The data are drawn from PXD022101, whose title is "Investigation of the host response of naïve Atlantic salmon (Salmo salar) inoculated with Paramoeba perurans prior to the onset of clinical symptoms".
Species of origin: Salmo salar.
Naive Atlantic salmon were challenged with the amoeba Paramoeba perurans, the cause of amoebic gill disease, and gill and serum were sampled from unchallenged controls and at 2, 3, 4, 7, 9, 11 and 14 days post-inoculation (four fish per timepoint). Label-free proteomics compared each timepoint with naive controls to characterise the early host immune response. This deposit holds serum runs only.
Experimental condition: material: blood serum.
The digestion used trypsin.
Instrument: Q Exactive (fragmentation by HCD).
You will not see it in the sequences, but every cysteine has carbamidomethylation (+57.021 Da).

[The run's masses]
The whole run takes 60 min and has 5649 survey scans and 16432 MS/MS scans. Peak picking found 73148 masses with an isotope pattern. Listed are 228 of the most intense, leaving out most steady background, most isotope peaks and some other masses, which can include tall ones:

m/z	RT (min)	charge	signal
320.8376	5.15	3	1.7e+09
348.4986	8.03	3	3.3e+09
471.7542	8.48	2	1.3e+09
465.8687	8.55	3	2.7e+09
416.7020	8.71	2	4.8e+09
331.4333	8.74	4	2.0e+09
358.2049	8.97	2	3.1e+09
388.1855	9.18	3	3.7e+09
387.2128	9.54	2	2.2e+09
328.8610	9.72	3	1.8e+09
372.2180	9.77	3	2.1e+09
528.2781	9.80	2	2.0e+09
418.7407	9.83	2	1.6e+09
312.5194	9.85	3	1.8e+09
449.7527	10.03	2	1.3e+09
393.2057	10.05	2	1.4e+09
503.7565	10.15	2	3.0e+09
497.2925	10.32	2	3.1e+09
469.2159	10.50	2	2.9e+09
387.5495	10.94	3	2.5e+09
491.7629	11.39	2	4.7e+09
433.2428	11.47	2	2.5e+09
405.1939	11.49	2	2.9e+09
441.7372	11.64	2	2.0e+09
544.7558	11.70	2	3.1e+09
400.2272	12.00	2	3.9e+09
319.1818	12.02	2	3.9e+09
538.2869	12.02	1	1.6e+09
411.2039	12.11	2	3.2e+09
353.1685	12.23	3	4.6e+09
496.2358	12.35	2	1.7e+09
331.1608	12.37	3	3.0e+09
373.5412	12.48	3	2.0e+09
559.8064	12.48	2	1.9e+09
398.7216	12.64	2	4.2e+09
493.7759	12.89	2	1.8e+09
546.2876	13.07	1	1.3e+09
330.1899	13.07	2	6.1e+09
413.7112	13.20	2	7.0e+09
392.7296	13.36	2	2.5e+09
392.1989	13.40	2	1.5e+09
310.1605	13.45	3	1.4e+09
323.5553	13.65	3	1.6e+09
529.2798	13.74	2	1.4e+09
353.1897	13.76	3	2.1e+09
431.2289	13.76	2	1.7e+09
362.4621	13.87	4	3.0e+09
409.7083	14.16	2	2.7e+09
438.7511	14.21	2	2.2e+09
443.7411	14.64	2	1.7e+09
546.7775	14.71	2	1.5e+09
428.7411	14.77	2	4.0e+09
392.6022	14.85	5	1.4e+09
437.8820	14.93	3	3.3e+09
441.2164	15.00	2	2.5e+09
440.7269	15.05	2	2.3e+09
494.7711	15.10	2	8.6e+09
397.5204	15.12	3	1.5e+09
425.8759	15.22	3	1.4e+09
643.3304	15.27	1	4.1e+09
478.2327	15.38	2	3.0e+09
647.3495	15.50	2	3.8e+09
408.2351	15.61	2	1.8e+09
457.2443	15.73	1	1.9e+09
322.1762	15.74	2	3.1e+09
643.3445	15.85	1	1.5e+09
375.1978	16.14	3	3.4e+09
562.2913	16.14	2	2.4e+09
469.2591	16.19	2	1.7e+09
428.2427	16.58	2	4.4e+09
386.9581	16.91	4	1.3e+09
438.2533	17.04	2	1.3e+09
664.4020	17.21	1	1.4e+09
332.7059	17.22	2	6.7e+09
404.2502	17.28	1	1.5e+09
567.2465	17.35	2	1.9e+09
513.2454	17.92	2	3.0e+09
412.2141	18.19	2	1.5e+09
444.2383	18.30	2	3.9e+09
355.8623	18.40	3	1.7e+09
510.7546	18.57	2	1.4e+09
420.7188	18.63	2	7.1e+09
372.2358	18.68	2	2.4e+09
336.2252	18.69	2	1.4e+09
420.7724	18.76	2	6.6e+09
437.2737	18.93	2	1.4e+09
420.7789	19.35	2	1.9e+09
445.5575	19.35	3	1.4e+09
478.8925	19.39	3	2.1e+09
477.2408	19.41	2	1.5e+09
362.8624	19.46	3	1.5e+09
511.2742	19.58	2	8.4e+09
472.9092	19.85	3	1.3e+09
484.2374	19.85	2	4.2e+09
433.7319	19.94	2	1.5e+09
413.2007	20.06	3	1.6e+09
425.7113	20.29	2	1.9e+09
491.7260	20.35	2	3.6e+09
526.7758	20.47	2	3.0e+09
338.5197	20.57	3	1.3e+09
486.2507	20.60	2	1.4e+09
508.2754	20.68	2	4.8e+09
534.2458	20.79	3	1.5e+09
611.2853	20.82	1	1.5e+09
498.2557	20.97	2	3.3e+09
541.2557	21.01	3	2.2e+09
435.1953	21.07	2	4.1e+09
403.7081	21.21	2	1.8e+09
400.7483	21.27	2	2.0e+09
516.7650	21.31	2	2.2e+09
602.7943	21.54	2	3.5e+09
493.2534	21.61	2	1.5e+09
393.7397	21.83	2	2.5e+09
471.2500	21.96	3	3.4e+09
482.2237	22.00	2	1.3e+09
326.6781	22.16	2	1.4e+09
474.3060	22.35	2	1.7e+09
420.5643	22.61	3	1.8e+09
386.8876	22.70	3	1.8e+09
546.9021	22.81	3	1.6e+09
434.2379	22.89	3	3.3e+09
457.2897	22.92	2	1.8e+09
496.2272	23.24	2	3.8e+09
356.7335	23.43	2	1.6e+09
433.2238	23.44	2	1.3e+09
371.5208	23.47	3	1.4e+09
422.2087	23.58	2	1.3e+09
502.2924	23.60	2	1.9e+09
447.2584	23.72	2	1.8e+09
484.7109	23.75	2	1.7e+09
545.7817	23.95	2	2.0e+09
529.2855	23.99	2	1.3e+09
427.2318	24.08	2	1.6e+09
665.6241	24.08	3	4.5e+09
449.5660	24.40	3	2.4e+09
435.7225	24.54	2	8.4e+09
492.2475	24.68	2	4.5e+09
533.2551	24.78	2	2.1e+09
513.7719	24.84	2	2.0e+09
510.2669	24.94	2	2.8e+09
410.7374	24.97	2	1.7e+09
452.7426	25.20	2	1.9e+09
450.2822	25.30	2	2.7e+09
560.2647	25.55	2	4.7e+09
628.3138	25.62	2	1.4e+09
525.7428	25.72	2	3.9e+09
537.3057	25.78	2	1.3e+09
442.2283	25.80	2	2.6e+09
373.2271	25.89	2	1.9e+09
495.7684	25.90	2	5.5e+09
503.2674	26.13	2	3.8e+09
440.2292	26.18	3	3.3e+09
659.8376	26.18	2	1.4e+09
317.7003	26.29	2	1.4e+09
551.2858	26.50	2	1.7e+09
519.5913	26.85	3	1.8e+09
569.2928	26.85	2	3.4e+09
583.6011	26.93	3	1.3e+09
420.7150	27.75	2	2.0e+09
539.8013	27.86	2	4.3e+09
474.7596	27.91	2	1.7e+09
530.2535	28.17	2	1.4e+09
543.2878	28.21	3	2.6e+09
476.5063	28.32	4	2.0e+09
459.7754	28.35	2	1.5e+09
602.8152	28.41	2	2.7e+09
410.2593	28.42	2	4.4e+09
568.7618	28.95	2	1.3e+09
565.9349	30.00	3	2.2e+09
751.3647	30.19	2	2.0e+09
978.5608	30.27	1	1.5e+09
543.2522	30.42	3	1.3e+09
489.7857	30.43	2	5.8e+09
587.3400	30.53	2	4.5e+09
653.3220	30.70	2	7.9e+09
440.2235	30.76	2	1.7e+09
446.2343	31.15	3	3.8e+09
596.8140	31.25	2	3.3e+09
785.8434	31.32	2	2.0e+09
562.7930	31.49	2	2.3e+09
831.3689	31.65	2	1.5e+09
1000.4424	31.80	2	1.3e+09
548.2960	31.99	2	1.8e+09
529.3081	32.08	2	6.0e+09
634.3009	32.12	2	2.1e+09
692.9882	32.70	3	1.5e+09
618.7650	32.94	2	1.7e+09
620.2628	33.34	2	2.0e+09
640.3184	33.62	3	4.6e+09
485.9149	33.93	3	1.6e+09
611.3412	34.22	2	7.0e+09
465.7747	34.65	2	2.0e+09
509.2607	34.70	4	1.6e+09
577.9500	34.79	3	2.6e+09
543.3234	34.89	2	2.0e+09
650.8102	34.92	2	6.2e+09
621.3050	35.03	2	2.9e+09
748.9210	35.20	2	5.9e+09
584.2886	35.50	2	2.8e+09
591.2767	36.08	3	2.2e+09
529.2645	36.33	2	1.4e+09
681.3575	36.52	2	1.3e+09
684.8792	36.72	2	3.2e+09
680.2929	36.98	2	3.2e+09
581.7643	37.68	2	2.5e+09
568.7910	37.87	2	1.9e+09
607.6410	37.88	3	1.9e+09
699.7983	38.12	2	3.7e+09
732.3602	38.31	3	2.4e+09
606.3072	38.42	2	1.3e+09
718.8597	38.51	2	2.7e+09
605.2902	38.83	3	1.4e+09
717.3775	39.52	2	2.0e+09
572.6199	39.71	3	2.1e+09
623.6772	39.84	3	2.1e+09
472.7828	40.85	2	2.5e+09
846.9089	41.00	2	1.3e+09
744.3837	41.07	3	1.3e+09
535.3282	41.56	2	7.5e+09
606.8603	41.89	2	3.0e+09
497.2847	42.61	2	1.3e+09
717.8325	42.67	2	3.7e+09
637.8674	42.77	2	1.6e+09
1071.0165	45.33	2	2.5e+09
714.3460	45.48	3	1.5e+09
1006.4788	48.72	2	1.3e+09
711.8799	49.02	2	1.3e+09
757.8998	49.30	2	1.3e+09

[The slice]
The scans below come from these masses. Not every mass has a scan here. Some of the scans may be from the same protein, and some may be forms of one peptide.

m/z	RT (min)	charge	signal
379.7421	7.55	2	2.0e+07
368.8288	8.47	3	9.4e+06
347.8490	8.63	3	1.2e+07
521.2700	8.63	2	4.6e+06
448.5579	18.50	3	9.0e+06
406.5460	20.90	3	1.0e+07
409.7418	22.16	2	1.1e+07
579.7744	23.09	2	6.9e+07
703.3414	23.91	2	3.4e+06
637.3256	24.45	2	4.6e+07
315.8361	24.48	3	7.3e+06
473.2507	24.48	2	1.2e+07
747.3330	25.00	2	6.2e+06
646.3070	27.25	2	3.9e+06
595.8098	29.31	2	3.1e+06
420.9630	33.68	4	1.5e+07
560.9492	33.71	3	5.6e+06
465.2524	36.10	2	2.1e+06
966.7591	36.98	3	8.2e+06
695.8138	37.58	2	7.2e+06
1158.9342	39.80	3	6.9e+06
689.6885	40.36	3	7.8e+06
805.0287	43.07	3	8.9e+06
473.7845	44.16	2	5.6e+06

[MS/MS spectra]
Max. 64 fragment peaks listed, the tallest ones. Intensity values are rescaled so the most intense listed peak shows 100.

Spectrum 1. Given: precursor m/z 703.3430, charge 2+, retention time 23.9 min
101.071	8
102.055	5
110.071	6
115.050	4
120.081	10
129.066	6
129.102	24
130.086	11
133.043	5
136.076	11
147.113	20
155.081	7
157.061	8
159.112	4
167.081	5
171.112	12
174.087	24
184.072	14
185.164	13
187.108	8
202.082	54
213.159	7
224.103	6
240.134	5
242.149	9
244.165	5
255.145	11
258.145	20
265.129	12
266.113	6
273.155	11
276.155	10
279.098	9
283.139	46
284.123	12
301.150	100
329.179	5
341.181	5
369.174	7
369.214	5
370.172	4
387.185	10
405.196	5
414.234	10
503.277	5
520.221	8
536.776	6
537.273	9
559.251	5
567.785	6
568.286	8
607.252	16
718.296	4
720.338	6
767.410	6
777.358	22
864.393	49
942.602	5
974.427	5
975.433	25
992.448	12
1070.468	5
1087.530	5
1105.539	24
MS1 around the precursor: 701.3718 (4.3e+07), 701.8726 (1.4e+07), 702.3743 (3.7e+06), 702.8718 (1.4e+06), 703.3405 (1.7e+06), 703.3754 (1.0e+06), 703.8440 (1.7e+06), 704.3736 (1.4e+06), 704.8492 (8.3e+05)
Sequences that fit:
* NSVLQSGLSDEEK - 0.99
Source protein: AMP deaminase (ampd1, B5DFU7)
Fragment annotation: 101.07: immonium Q; 102.06: immonium E; 129.10: y1-H2O; 130.09: y1-NH3; 147.11: y1; 159.11: internal SV-CO; 171.11: internal GL; 174.09: a2; 184.07: b2-H2O; 185.16: internal VL-CO; 187.11: internal SV; 202.08: b2; 213.16: internal VL; 242.15: internal LQ; 258.15: y2-H2O; 273.16: a3; 276.16: y2; 283.14: b3-H2O; 284.12: b3-NH3; 301.15: b3; 329.18: internal LQS; 387.19: y3-H2O; 405.20: y3; 414.23: b4; 520.22: y4; 607.25: y5; 720.34: y6; 777.36: y7; 864.39: y8; 974.43: y9-H2O; 975.43: y9-NH3; 992.45: y9; 1087.53: y10-H2O; 1105.54: y10

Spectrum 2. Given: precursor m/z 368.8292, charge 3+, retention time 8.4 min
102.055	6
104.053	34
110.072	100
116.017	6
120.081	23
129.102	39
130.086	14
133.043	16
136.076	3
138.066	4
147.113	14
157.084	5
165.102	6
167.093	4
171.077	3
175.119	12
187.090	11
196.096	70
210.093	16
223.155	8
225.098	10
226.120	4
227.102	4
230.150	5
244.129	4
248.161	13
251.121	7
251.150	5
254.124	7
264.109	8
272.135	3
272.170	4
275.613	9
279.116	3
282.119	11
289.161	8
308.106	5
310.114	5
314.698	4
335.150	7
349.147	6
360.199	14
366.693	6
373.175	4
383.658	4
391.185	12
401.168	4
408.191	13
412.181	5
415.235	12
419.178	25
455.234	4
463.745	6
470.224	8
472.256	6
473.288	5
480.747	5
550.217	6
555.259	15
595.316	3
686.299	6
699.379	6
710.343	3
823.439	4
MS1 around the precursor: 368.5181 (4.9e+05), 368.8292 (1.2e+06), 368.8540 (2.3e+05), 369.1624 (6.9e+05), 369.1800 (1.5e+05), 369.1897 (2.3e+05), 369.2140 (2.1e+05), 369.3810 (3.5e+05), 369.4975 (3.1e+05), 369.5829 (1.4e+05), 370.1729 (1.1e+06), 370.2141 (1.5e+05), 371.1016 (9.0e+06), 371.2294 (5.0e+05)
Sequences that fit:
* HSGHMFCTK - 0.99
Source protein: AMP deaminase (ampd1, B5DFU7)
Fragment annotation: 104.05: immonium M; 110.07: immonium H; 120.08: immonium F; 129.10: y1-H2O; 130.09: y1-NH3; 133.04: immonium C(cam); 147.11: y1; 210.09: b4^2+; 225.10: b2; 230.15: y2-H2O; 248.16: y2; 251.12: internal MF-CO; 254.12: a3; 264.11: b3-H2O; 275.61: b5^2+; 279.12: internal MF; 282.12: b3; 308.11: internal FC; 349.15: b6^2+; 391.19: a4; 401.17: b4-H2O; 408.19: y3; 412.18: y6^2+; 419.18: b4; 550.22: b5; 555.26: y4; 686.30: y5

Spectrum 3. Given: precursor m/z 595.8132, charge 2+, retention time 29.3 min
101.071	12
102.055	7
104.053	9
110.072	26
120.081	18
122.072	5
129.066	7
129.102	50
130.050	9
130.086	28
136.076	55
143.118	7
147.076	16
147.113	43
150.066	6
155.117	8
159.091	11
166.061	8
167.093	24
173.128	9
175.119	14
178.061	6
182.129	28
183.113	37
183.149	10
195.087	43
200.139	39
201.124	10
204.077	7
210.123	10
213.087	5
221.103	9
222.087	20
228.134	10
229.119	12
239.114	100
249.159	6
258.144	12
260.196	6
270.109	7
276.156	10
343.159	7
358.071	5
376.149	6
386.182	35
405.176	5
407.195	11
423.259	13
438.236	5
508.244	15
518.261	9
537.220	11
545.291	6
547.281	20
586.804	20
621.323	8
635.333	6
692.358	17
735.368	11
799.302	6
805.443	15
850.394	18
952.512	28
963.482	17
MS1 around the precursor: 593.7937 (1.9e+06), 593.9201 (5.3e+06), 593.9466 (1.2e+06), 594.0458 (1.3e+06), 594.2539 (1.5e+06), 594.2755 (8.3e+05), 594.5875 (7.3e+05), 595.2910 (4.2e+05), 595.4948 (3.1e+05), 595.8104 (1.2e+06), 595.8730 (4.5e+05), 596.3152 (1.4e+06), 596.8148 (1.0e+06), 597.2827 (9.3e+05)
Sequences that fit:
* THFLGPDYLK - 0.99
Source protein: AMP deaminase (ampd1, B5DFU7)
Fragment annotation: 110.07: immonium H; 120.08: immonium F; 129.10: y1-H2O; 130.09: y1-NH3; 136.08: immonium Y; 147.11: y1; 213.09: internal PD; 221.10: b2-H2O; 239.11: b2; 260.20: y2; 270.11: internal GPD; 376.15: internal PDY; 386.18: b3; 423.26: y3; 545.29: y9^2+; 586.80: precursor-H2O^2+; 635.33: y5; 692.36: y6; 805.44: y7; 952.51: y8

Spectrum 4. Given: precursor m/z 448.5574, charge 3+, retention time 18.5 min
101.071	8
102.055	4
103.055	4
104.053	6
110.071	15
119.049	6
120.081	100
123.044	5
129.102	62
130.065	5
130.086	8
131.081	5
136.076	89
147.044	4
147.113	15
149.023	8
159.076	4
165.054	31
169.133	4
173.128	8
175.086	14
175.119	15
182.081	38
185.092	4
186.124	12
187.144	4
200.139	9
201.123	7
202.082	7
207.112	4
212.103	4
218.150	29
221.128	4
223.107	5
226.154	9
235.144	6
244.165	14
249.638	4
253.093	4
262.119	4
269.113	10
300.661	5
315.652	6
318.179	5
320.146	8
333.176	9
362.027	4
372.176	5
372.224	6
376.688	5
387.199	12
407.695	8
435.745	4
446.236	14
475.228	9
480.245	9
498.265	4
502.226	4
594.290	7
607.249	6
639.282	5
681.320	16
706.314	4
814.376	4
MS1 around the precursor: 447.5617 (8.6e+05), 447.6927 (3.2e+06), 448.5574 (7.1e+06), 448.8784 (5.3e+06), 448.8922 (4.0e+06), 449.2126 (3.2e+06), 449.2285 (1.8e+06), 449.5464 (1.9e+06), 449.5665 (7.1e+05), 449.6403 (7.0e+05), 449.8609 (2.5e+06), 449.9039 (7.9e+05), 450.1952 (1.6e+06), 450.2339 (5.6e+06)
Sequences that fit:
* GKQTTFSNFDAK - 0.99
Source protein: Carbonic anhydrase (CAHZ, B5X3I8)
Fragment annotation: 101.07: immonium Q; 120.08: immonium F; 129.10: y1-H2O; 130.09: y1-NH3; 147.11: y1; 186.12: b2; 200.14: y2-H2O; 201.12: y2-NH3; 218.15: y2; 249.64: b5-H2O^2+; 333.18: y3; 480.25: y4; 498.27: b5-H2O; 594.29: y5; 681.32: y6

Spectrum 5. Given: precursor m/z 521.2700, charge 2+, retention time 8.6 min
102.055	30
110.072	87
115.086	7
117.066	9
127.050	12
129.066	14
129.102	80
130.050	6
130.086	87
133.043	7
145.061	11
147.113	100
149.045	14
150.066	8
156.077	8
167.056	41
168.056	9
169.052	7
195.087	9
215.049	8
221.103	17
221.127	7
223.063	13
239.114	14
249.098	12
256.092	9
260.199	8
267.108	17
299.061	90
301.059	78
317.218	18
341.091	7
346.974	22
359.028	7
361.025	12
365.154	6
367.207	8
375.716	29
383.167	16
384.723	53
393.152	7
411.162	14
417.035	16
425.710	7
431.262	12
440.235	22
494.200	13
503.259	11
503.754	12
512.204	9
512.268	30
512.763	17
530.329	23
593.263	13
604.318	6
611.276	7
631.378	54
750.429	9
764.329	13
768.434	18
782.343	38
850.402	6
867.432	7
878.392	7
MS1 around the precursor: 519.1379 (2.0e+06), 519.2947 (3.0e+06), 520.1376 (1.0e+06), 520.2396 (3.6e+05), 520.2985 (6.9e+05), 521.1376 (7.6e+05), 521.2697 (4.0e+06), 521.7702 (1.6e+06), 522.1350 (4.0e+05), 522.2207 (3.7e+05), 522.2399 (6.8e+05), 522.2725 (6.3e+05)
Sequences that fit:
* GSEHTVNGIK - 0.99
Source protein: Carbonic anhydrase (CAHZ, B5X3I8)
Fragment annotation: 102.06: immonium E; 110.07: immonium H; 117.07: a2; 127.05: b2-H2O; 129.10: y1-H2O; 130.09: y1-NH3; 145.06: b2; 147.11: y1; 221.10: internal HT-H2O; 239.11: internal HT; 249.10: internal EH-H2O; 256.09: b3-H2O; 260.20: y2; 267.11: internal EH; 317.22: y3; 375.72: y7-H2O^2+; 383.17: b8-NH3^2+; 384.72: y7^2+; 393.15: b4-H2O; 411.16: b4; 431.26: y4; 440.24: y8-H2O^2+; 494.20: b5-H2O; 512.20: b5; 512.27: precursor-H2O^2+; 512.76: precursor-NH3^2+; 530.33: y5; 593.26: b6-H2O; 611.28: b6; 631.38: y6; 750.43: y7-H2O; 764.33: b8-H2O; 768.43: y7; 782.34: b8; 878.39: b9-NH3

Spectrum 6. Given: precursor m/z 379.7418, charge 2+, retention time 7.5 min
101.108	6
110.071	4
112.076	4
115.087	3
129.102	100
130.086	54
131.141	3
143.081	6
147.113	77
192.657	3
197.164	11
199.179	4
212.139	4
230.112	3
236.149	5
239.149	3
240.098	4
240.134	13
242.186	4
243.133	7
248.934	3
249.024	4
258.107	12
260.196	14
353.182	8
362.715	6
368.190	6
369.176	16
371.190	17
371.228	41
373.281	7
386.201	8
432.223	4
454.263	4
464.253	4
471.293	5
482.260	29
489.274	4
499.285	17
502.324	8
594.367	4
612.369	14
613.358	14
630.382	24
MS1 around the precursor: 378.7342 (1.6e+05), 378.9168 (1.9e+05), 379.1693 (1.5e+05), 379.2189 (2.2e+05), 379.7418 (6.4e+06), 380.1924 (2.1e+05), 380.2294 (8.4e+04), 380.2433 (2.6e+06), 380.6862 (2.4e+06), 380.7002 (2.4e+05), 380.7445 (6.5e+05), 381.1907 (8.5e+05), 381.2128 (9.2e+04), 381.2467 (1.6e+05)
Sequences that fit:
* KAEGLIK - 0.85
* KAGELIK - 0.05
The order of two neighbouring residues is in doubt.
Source protein: Zinc finger protein RFP (LOC106602751, A0A1S3RFI5)
Fragment annotation for the first candidate: 101.11: a1; 129.10: y1-H2O; 130.09: y1-NH3; 147.11: y1; 240.10: internal AEG-H2O; 242.19: y2-H2O; 258.11: internal AEG; 260.20: y2; 368.19: b4-H2O; 369.18: b4-NH3; 371.19: internal AEGL; 371.23: precursor-NH3^2+; 373.28: y3; 386.20: b4; 471.29: a5; 482.26: b5-NH3; 499.29: b5; 612.37: b6; 613.36: y6-NH3; 630.38: y6

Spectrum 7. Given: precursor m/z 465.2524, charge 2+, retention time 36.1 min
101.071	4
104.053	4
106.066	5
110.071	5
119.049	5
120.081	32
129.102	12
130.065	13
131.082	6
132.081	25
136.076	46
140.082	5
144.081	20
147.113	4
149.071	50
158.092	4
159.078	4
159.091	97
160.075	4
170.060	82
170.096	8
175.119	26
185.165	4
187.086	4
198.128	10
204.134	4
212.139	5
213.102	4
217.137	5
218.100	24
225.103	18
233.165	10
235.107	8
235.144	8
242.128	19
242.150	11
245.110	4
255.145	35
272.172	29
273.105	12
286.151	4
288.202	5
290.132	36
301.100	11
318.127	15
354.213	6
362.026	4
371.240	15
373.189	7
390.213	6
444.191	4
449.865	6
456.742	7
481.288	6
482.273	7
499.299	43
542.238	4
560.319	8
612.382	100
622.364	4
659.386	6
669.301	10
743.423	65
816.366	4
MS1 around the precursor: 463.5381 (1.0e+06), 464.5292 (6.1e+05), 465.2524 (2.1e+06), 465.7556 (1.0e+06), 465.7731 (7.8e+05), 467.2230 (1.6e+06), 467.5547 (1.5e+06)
Sequences that fit:
* WMIQVPR - 0.99
Source protein: AMP deaminase (ampd1, B5DFU7)
Fragment annotation: 101.07: immonium Q; 104.05: immonium M; 158.09: y1-NH3; 159.09: immonium W; 175.12: y1; 242.15: internal IQ; 255.15: y2-NH3; 272.17: y2; 290.13: a2; 318.13: b2; 354.21: y3-NH3; 371.24: y3; 373.19: internal MIQ; 456.74: precursor-NH3^2+; 481.29: y4-H2O; 482.27: y4-NH3; 499.30: y4; 542.24: b4-NH3; 612.38: y5; 743.42: y6

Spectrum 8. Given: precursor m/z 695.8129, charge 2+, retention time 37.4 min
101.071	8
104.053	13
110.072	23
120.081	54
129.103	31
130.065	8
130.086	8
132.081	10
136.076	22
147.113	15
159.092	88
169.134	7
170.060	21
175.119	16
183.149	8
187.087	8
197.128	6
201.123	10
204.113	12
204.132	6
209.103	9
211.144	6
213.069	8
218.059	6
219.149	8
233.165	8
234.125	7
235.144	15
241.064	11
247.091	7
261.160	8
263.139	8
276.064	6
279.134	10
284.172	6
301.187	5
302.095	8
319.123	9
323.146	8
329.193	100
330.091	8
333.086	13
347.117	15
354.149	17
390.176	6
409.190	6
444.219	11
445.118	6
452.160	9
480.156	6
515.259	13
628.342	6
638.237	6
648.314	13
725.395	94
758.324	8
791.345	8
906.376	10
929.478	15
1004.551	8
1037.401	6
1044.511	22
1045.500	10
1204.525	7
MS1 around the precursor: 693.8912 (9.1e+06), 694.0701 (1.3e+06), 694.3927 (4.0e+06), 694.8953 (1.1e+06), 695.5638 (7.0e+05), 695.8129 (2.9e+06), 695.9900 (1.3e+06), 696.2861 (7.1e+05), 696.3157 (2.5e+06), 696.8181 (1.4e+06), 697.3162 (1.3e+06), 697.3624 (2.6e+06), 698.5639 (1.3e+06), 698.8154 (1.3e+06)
Sequences that fit:
* WCDGFPIAN[+0.9840]GPR - 0.99
Source protein: Carbonic anhydrase (CAHZ, B5X3I8)
Fragment annotation: 120.08: immonium F; 159.09: immonium W; 175.12: y1; 183.15: internal PI-CO; 211.14: internal PI; 276.06: internal CD; 319.12: a2; 329.19: y3; 333.09: internal CDG; 347.12: b2; 444.22: y4; 480.16: internal CDGF; 515.26: y5; 628.34: y6; 725.40: y7; 929.48: y9; 1044.51: y10

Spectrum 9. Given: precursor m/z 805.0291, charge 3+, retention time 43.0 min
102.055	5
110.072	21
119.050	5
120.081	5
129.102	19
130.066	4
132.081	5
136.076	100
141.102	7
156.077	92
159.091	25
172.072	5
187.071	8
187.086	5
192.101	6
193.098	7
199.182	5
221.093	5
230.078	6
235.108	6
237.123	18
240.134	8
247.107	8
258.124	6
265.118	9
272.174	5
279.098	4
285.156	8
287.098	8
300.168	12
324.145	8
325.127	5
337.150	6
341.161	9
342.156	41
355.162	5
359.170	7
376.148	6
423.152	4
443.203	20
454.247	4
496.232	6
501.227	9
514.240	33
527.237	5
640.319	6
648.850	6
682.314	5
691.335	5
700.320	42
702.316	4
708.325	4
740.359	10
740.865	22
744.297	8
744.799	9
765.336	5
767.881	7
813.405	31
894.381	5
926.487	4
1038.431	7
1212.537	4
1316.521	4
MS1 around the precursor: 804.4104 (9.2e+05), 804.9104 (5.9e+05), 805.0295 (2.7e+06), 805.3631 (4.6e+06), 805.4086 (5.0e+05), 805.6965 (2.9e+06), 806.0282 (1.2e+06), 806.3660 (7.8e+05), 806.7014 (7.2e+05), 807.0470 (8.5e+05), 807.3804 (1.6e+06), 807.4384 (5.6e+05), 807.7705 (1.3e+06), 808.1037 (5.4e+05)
Sequences that fit: no peptide assigned

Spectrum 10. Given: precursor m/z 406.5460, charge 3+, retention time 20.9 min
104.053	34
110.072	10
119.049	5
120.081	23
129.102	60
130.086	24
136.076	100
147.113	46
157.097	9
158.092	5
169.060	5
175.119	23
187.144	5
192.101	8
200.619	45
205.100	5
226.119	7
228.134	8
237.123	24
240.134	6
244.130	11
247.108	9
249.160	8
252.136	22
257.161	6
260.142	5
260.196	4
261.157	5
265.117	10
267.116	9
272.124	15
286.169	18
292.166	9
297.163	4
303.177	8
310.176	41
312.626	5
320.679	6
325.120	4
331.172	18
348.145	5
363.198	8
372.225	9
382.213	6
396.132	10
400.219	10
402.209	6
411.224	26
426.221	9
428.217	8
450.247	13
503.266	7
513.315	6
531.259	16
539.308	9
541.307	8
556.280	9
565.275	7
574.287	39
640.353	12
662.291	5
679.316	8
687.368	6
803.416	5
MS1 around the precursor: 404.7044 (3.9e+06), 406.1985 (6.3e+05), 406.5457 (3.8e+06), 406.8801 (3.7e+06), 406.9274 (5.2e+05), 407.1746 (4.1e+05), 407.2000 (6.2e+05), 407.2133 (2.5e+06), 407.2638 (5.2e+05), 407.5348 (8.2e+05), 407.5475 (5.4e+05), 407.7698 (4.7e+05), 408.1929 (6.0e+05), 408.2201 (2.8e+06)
Sequences that fit:
* MKDGVIYTYK - 0.99
Source protein: AMP deaminase (ampd1, B5DFU7)
Fragment annotation: 104.05: immonium M; 129.10: y1-H2O; 130.09: y1-NH3; 136.08: immonium Y; 147.11: y1; 260.14: b2; 272.12: internal DGV; 292.17: y2-H2O; 310.18: y2; 400.22: internal KDGV; 411.22: y3; 503.27: a5; 531.26: b5; 556.28: y4-H2O; 574.29: y4; 687.37: y5

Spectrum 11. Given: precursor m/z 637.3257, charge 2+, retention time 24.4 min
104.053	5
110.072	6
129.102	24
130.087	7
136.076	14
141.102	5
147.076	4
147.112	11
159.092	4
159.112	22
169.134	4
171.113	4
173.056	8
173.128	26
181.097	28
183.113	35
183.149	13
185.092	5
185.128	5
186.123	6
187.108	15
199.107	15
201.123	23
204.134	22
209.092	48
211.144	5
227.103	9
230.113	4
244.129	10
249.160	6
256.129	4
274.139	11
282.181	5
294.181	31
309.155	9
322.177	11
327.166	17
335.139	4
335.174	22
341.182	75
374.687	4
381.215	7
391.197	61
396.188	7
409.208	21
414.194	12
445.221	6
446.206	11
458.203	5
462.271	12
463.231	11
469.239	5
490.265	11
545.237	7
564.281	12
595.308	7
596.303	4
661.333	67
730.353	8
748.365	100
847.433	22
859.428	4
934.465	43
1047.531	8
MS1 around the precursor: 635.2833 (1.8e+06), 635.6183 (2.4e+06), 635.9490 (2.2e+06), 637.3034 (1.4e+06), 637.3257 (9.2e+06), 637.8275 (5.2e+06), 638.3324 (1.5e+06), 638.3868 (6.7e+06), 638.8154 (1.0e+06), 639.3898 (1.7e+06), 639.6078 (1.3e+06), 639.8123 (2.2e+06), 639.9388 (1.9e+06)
Sequences that fit:
* EPISVSPTQMGK - 0.99
Source protein: Carbonic anhydrase (CAHZ, B5X3I8)
Fragment annotation: 104.05: immonium M; 129.10: y1-H2O; 130.09: y1-NH3; 147.11: y1; 173.13: internal IS-CO; 183.11: internal IS-H2O; 183.15: internal PI-CO; 185.09: internal SP; 186.12: y2-H2O; 187.11: y2-NH3; 199.11: a2; 201.12: internal IS; 204.13: y2; 209.09: b2-H2O; 211.14: internal PI; 227.10: b2; 230.11: internal TQ; 256.13: internal SVS-H2O; 274.14: internal SVS; 309.16: internal PTQ-H2O; 322.18: b3-H2O; 327.17: internal PTQ; 335.17: y3; 374.69: y7^2+; 409.21: b4-H2O; 445.22: y4-H2O; 446.21: y4-NH3; 458.20: internal PTQM; 463.23: y4; 564.28: y5; 595.31: b6-H2O; 661.33: y6; 730.35: y7-H2O; 748.37: y7; 847.43: y8; 934.47: y9

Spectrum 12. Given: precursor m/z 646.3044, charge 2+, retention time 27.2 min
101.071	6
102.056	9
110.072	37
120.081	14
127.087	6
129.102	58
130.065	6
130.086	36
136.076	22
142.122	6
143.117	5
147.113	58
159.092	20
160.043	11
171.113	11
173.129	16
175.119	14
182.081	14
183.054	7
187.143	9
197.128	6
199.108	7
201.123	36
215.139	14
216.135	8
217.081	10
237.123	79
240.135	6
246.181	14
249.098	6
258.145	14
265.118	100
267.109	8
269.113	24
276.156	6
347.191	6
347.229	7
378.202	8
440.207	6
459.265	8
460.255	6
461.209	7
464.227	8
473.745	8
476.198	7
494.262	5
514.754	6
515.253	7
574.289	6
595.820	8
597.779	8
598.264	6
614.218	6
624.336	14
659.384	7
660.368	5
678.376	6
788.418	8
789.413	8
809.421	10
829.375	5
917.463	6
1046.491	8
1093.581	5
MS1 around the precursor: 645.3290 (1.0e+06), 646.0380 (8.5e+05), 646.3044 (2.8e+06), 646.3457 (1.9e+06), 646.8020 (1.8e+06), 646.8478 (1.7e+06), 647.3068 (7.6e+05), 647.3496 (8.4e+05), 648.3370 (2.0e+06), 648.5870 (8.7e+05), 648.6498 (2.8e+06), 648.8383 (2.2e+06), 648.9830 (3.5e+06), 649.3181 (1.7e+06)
Sequences that fit:
* TDEHMLAFAEK - 0.99
Source protein: AMP deaminase (ampd1, B5DFU7)
Fragment annotation: 102.06: immonium E; 110.07: immonium H; 120.08: immonium F; 129.10: y1-H2O; 130.09: y1-NH3; 147.11: y1; 217.08: b2; 258.15: y2-H2O; 276.16: y2; 347.19: y3; 473.75: y8^2+; 494.26: y4; 614.22: b5; 660.37: y6-H2O; 678.38: y6; 809.42: y7

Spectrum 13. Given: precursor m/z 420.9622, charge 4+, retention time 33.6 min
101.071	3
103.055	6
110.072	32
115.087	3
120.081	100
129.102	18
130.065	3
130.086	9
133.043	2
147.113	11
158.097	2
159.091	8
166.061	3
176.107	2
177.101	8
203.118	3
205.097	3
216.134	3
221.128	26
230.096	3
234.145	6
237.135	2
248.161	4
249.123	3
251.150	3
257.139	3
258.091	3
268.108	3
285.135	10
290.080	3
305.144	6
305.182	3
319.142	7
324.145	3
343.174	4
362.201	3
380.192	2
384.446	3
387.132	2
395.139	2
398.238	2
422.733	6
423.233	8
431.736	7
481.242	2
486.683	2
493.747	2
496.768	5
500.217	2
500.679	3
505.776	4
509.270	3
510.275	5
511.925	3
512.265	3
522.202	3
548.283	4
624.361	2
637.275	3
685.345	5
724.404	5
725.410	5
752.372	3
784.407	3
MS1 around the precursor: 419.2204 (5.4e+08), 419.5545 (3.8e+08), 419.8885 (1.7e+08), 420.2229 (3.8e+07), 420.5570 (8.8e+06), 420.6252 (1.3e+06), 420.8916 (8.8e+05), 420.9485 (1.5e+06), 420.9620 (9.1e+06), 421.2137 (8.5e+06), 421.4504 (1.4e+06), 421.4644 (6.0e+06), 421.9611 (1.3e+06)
Sequences that fit:
* FPCELHLVHWNTK - 0.99
Source protein: Carbonic anhydrase (CAHZ, B5X3I8)
Fragment annotation: 110.07: immonium H; 120.08: immonium F; 129.10: y1-H2O; 130.09: y1-NH3; 133.04: immonium C(cam); 147.11: y1; 159.09: immonium W; 230.10: internal PC-CO; 237.14: internal VH; 248.16: y2; 251.15: internal LH; 258.09: internal PC; 290.08: internal CE; 324.15: internal HW; 343.17: y5^2+; 362.20: y3; 380.19: internal ELH; 387.13: internal PCE; 500.22: internal PCEL; 509.27: y8-NH3^2+; 511.93: y12^3+; 548.28: y4; 637.28: internal PCELH; 685.35: y5; 784.41: y6

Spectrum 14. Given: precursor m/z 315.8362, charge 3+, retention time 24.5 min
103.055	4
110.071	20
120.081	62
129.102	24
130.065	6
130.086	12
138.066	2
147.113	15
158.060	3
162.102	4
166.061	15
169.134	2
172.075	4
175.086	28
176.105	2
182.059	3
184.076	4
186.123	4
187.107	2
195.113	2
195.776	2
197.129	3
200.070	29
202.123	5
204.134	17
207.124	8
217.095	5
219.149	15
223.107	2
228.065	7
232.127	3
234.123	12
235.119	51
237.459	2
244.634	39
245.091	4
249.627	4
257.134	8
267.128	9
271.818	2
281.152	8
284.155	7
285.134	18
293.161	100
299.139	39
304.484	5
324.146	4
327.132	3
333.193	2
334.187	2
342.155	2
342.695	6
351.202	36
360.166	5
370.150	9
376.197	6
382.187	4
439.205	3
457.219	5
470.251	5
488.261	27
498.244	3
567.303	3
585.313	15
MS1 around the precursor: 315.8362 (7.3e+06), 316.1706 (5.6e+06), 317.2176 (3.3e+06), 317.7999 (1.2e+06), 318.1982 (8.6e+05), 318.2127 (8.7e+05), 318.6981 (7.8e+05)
Sequences that fit:
* NFVPHFGK - 0.99
Source protein: AMP deaminase (ampd1, B5DFU7)
Fragment annotation: 110.07: immonium H; 120.08: immonium F; 129.10: y1-H2O; 130.09: y1-NH3; 147.11: y1; 169.13: internal VP-CO; 176.11: y3^2+; 186.12: y2-H2O; 187.11: y2-NH3; 195.78: y5^3+; 197.13: internal VP; 204.13: y2; 207.12: internal PH-CO; 234.12: a2; 235.12: internal PH; 244.63: y4^2+; 245.09: b2-NH3; 285.13: internal HF; 293.16: y5^2+; 333.19: a3; 334.19: internal VPH; 342.16: internal HFG; 342.70: y6^2+; 351.20: y3; 382.19: internal PHF; 439.21: internal PHFG; 470.25: y4-H2O; 488.26: y4; 585.31: y5

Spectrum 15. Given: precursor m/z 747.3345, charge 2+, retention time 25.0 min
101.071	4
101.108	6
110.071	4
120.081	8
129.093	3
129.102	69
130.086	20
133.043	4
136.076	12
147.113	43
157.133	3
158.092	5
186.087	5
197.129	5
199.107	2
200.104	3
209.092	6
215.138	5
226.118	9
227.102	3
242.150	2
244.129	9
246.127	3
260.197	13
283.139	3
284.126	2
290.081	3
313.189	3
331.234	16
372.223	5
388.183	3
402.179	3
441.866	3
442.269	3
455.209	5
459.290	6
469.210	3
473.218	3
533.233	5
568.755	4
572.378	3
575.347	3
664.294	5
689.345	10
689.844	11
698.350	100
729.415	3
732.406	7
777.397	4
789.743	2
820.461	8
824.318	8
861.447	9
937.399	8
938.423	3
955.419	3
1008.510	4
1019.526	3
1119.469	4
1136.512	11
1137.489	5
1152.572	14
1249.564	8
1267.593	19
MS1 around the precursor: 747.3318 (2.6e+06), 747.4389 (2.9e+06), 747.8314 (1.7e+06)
Sequences that fit: none found

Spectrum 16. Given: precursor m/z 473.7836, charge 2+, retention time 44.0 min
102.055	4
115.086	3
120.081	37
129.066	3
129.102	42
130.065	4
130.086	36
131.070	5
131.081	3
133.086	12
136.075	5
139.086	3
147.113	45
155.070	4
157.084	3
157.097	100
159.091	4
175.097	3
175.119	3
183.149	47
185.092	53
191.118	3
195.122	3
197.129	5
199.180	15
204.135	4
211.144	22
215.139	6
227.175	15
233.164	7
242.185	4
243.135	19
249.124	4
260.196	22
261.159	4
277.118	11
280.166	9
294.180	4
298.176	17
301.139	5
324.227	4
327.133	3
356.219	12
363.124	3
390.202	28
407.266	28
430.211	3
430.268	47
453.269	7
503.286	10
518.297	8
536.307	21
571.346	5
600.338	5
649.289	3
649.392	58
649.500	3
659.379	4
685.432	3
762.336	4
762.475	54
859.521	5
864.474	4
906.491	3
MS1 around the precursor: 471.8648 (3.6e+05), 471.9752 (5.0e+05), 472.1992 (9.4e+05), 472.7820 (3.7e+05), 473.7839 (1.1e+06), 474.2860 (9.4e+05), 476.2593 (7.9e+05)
Sequences that fit:
* SPLLEFLK - 0.99
Source protein: AMP deaminase (ampd1, B5DFU7)
Fragment annotation: 102.06: immonium E; 120.08: immonium F; 129.10: y1-H2O; 130.09: y1-NH3; 147.11: y1; 157.10: a2; 183.15: internal PL-CO; 185.09: b2; 199.18: internal LL-CO; 211.14: internal PL; 215.14: internal LE-CO; 227.18: internal LL; 233.16: internal FL-CO; 242.19: y2-H2O; 243.14: internal LE; 249.12: internal EF-CO; 260.20: y2; 261.16: internal FL; 277.12: internal EF; 280.17: b3-H2O; 298.18: b3; 324.23: internal PLL; 356.22: internal LLE; 390.20: internal LEF; 407.27: y3; 430.27: y7^2+; 453.27: internal PLLE; 503.29: internal LLEF; 518.30: y4-H2O; 536.31: y4; 600.34: internal PLLEF; 649.39: y5; 762.48: y6; 859.52: y7

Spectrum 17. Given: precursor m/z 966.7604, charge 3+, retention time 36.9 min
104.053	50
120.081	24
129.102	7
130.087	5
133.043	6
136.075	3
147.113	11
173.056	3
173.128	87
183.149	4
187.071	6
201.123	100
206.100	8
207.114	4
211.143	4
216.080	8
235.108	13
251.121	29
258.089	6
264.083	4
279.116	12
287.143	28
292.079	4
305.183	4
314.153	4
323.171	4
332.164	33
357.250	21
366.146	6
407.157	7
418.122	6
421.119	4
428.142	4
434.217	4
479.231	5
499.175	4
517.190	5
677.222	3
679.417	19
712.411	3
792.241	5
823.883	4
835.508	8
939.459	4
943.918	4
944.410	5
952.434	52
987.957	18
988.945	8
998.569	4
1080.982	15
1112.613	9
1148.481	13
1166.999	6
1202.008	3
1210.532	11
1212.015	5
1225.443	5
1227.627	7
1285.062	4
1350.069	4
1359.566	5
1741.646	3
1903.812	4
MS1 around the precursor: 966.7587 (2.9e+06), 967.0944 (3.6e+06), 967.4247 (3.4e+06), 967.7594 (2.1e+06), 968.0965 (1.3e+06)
Sequences that fit:
* SLMFSGDGEAPCCMQDNYRPPQPLK - 0.99
Source protein: Carbonic anhydrase (CAHZ, B5X3I8)
Fragment annotation: 104.05: immonium M; 120.08: immonium F; 129.10: y1-H2O; 130.09: y1-NH3; 133.04: immonium C(cam); 136.08: immonium Y; 147.11: y1; 173.06: internal GD; 173.13: a2; 183.15: internal PL-CO; 187.07: internal GE; 201.12: b2; 207.11: internal FS-CO; 211.14: internal PL; 235.11: internal FS; 251.12: internal MF-CO; 258.09: internal PC; 264.08: internal CM-CO; 279.12: internal MF; 292.08: internal CM; 314.15: b3-H2O; 323.17: internal PPQ; 332.16: b3; 357.25: y3; 366.15: internal MFS; 407.16: internal FSGD; 418.12: internal PCC; 434.22: internal NYR; 479.23: b4; 677.22: internal PCCMQ; 679.42: y6; 792.24: internal PCCMQD; 823.88: y13^2+; 835.51: y7; 943.92: y15-NH3^2+; 952.43: y15^2+; 987.96: y16^2+; 998.57: y8; 1080.98: y18^2+; 1112.61: y9; 1167.00: y20^2+; 1202.01: y21-NH3^2+; 1210.53: y21^2+; 1227.63: y10

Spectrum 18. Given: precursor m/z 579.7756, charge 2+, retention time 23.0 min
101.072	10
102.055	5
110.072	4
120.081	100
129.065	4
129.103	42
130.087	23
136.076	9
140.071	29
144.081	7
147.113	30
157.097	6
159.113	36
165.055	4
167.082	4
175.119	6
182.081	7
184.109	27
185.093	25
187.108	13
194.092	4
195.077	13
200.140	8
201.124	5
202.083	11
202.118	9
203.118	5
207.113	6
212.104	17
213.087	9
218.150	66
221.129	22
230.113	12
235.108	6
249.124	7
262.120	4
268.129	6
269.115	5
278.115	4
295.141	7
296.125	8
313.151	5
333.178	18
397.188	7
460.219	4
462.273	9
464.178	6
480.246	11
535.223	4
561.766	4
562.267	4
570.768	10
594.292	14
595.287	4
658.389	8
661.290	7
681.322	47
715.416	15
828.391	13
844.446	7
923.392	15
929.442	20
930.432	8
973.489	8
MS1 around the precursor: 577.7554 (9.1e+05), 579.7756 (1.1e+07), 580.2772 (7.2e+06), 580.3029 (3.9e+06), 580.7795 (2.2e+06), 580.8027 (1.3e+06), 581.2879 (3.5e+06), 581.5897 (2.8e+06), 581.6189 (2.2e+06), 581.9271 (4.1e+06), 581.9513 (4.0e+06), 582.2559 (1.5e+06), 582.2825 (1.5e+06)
Relative to scan 4, this peptide measures about 185.11 Da lighter. The peaks in common include scan 4's y1, y2, y3, y4, y5 and y6.
Sequences that fit:
* QTTFSNFDAK - 0.99
Source protein: Carbonic anhydrase (CAHZ, B5X3I8)
Fragment annotation: 101.07: a1; 120.08: immonium F; 129.10: y1-H2O; 130.09: y1-NH3; 147.11: y1; 200.14: y2-H2O; 201.12: y2-NH3; 202.08: internal SN; 202.12: a2; 207.11: internal FS-CO; 212.10: b2-H2O; 213.09: b2-NH3; 218.15: y2; 221.13: internal TF-CO; 230.11: b2; 235.11: internal FS; 249.12: internal TF; 262.12: internal NF; 313.15: b3-H2O; 333.18: y3; 460.22: b4-H2O; 464.18: internal SNFD; 480.25: y4; 570.77: precursor-H2O^2+; 594.29: y5; 661.29: b6-H2O; 681.32: y6; 828.39: y7; 923.39: b8-H2O; 929.44: y8

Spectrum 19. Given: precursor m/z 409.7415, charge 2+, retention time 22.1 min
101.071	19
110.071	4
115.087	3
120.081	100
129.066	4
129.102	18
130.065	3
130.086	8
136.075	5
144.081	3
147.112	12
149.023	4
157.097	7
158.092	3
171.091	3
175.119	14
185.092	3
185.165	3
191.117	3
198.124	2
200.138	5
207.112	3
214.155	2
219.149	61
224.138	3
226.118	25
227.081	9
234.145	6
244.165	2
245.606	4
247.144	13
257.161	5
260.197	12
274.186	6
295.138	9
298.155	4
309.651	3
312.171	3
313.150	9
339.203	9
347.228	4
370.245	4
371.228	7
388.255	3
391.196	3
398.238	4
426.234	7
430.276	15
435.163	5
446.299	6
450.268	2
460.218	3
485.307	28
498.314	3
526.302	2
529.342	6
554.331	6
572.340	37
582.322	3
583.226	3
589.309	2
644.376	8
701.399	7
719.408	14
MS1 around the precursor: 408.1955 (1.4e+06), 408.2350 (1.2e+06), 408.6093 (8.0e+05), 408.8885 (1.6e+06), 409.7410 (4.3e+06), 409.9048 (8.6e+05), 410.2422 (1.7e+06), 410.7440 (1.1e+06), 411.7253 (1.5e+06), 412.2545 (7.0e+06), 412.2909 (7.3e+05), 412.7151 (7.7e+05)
Sequences that fit:
* VFSPQLK - 0.99
Source protein: AMP deaminase (ampd1, B5DFU7)
Fragment annotation: 101.07: immonium Q; 120.08: immonium F; 129.10: y1-H2O; 130.09: y1-NH3; 147.11: y1; 157.10: internal SP-CO; 185.09: internal SP; 198.12: internal PQ-CO; 219.15: a2; 226.12: internal PQ; 247.14: b2; 260.20: y2; 295.14: internal SPQ-H2O; 313.15: internal SPQ; 339.20: internal PQL; 370.25: y3-H2O; 371.23: y3-NH3; 388.26: y3; 426.23: internal SPQL; 460.22: internal FSPQ; 485.31: y4; 554.33: y5-H2O; 572.34: y5; 701.40: y6-H2O; 719.41: y6

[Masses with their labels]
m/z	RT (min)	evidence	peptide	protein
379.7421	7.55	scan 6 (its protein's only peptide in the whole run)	KAEGLIK	Zinc finger protein RFP (A0A1S3RFI5) (rests on one peptide)
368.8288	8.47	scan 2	HSGHMFCTK	ampd1
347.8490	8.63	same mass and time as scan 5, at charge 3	GSEHTVNGIK	CAHZ
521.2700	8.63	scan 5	GSEHTVNGIK	CAHZ
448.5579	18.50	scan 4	GKQTTFSNFDAK	CAHZ
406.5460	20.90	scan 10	MKDGVIYTYK	ampd1
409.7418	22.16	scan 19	VFSPQLK	ampd1
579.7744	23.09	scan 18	QTTFSNFDAK	CAHZ
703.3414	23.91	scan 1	NSVLQSGLSDEEK	ampd1
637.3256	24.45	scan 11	EPISVSPTQMGK	CAHZ
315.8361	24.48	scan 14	NFVPHFGK	ampd1
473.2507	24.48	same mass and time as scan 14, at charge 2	NFVPHFGK	ampd1
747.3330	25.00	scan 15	not assigned	-
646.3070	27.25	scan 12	TDEHMLAFAEK	ampd1
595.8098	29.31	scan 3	THFLGPDYLK	ampd1
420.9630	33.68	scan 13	FPCELHLVHWNTK	CAHZ
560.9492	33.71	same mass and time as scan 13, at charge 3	FPCELHLVHWNTK	CAHZ
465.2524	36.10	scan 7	WMIQVPR	ampd1
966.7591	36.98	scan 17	SLMFSGDGEAPCCMQDNYRPPQPLK	CAHZ
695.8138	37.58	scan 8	WCDGFPIAN[+0.9840]GPR	CAHZ
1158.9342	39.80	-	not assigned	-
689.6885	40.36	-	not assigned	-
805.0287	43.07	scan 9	not assigned	-
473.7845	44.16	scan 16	SPLLEFLK	ampd1

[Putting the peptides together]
- Scans 1, 2, 3, 7, 10, 12, 14, 16 and 19: 9 peptides of AMP deaminase (ampd1, B5DFU7). These scans cover residues 11-21, 203-212, 442-455, 464-471, 512-520, 626-633 and 679-701 of its 740 residues.
- Scans 4, 5, 8, 11, 13, 17 and 18: 7 peptides of Carbonic anhydrase (CAHZ, B5X3I8). These scans cover residues 16-27, 104-126, 170-181, 213-224 and 227-251 of its 260 residues.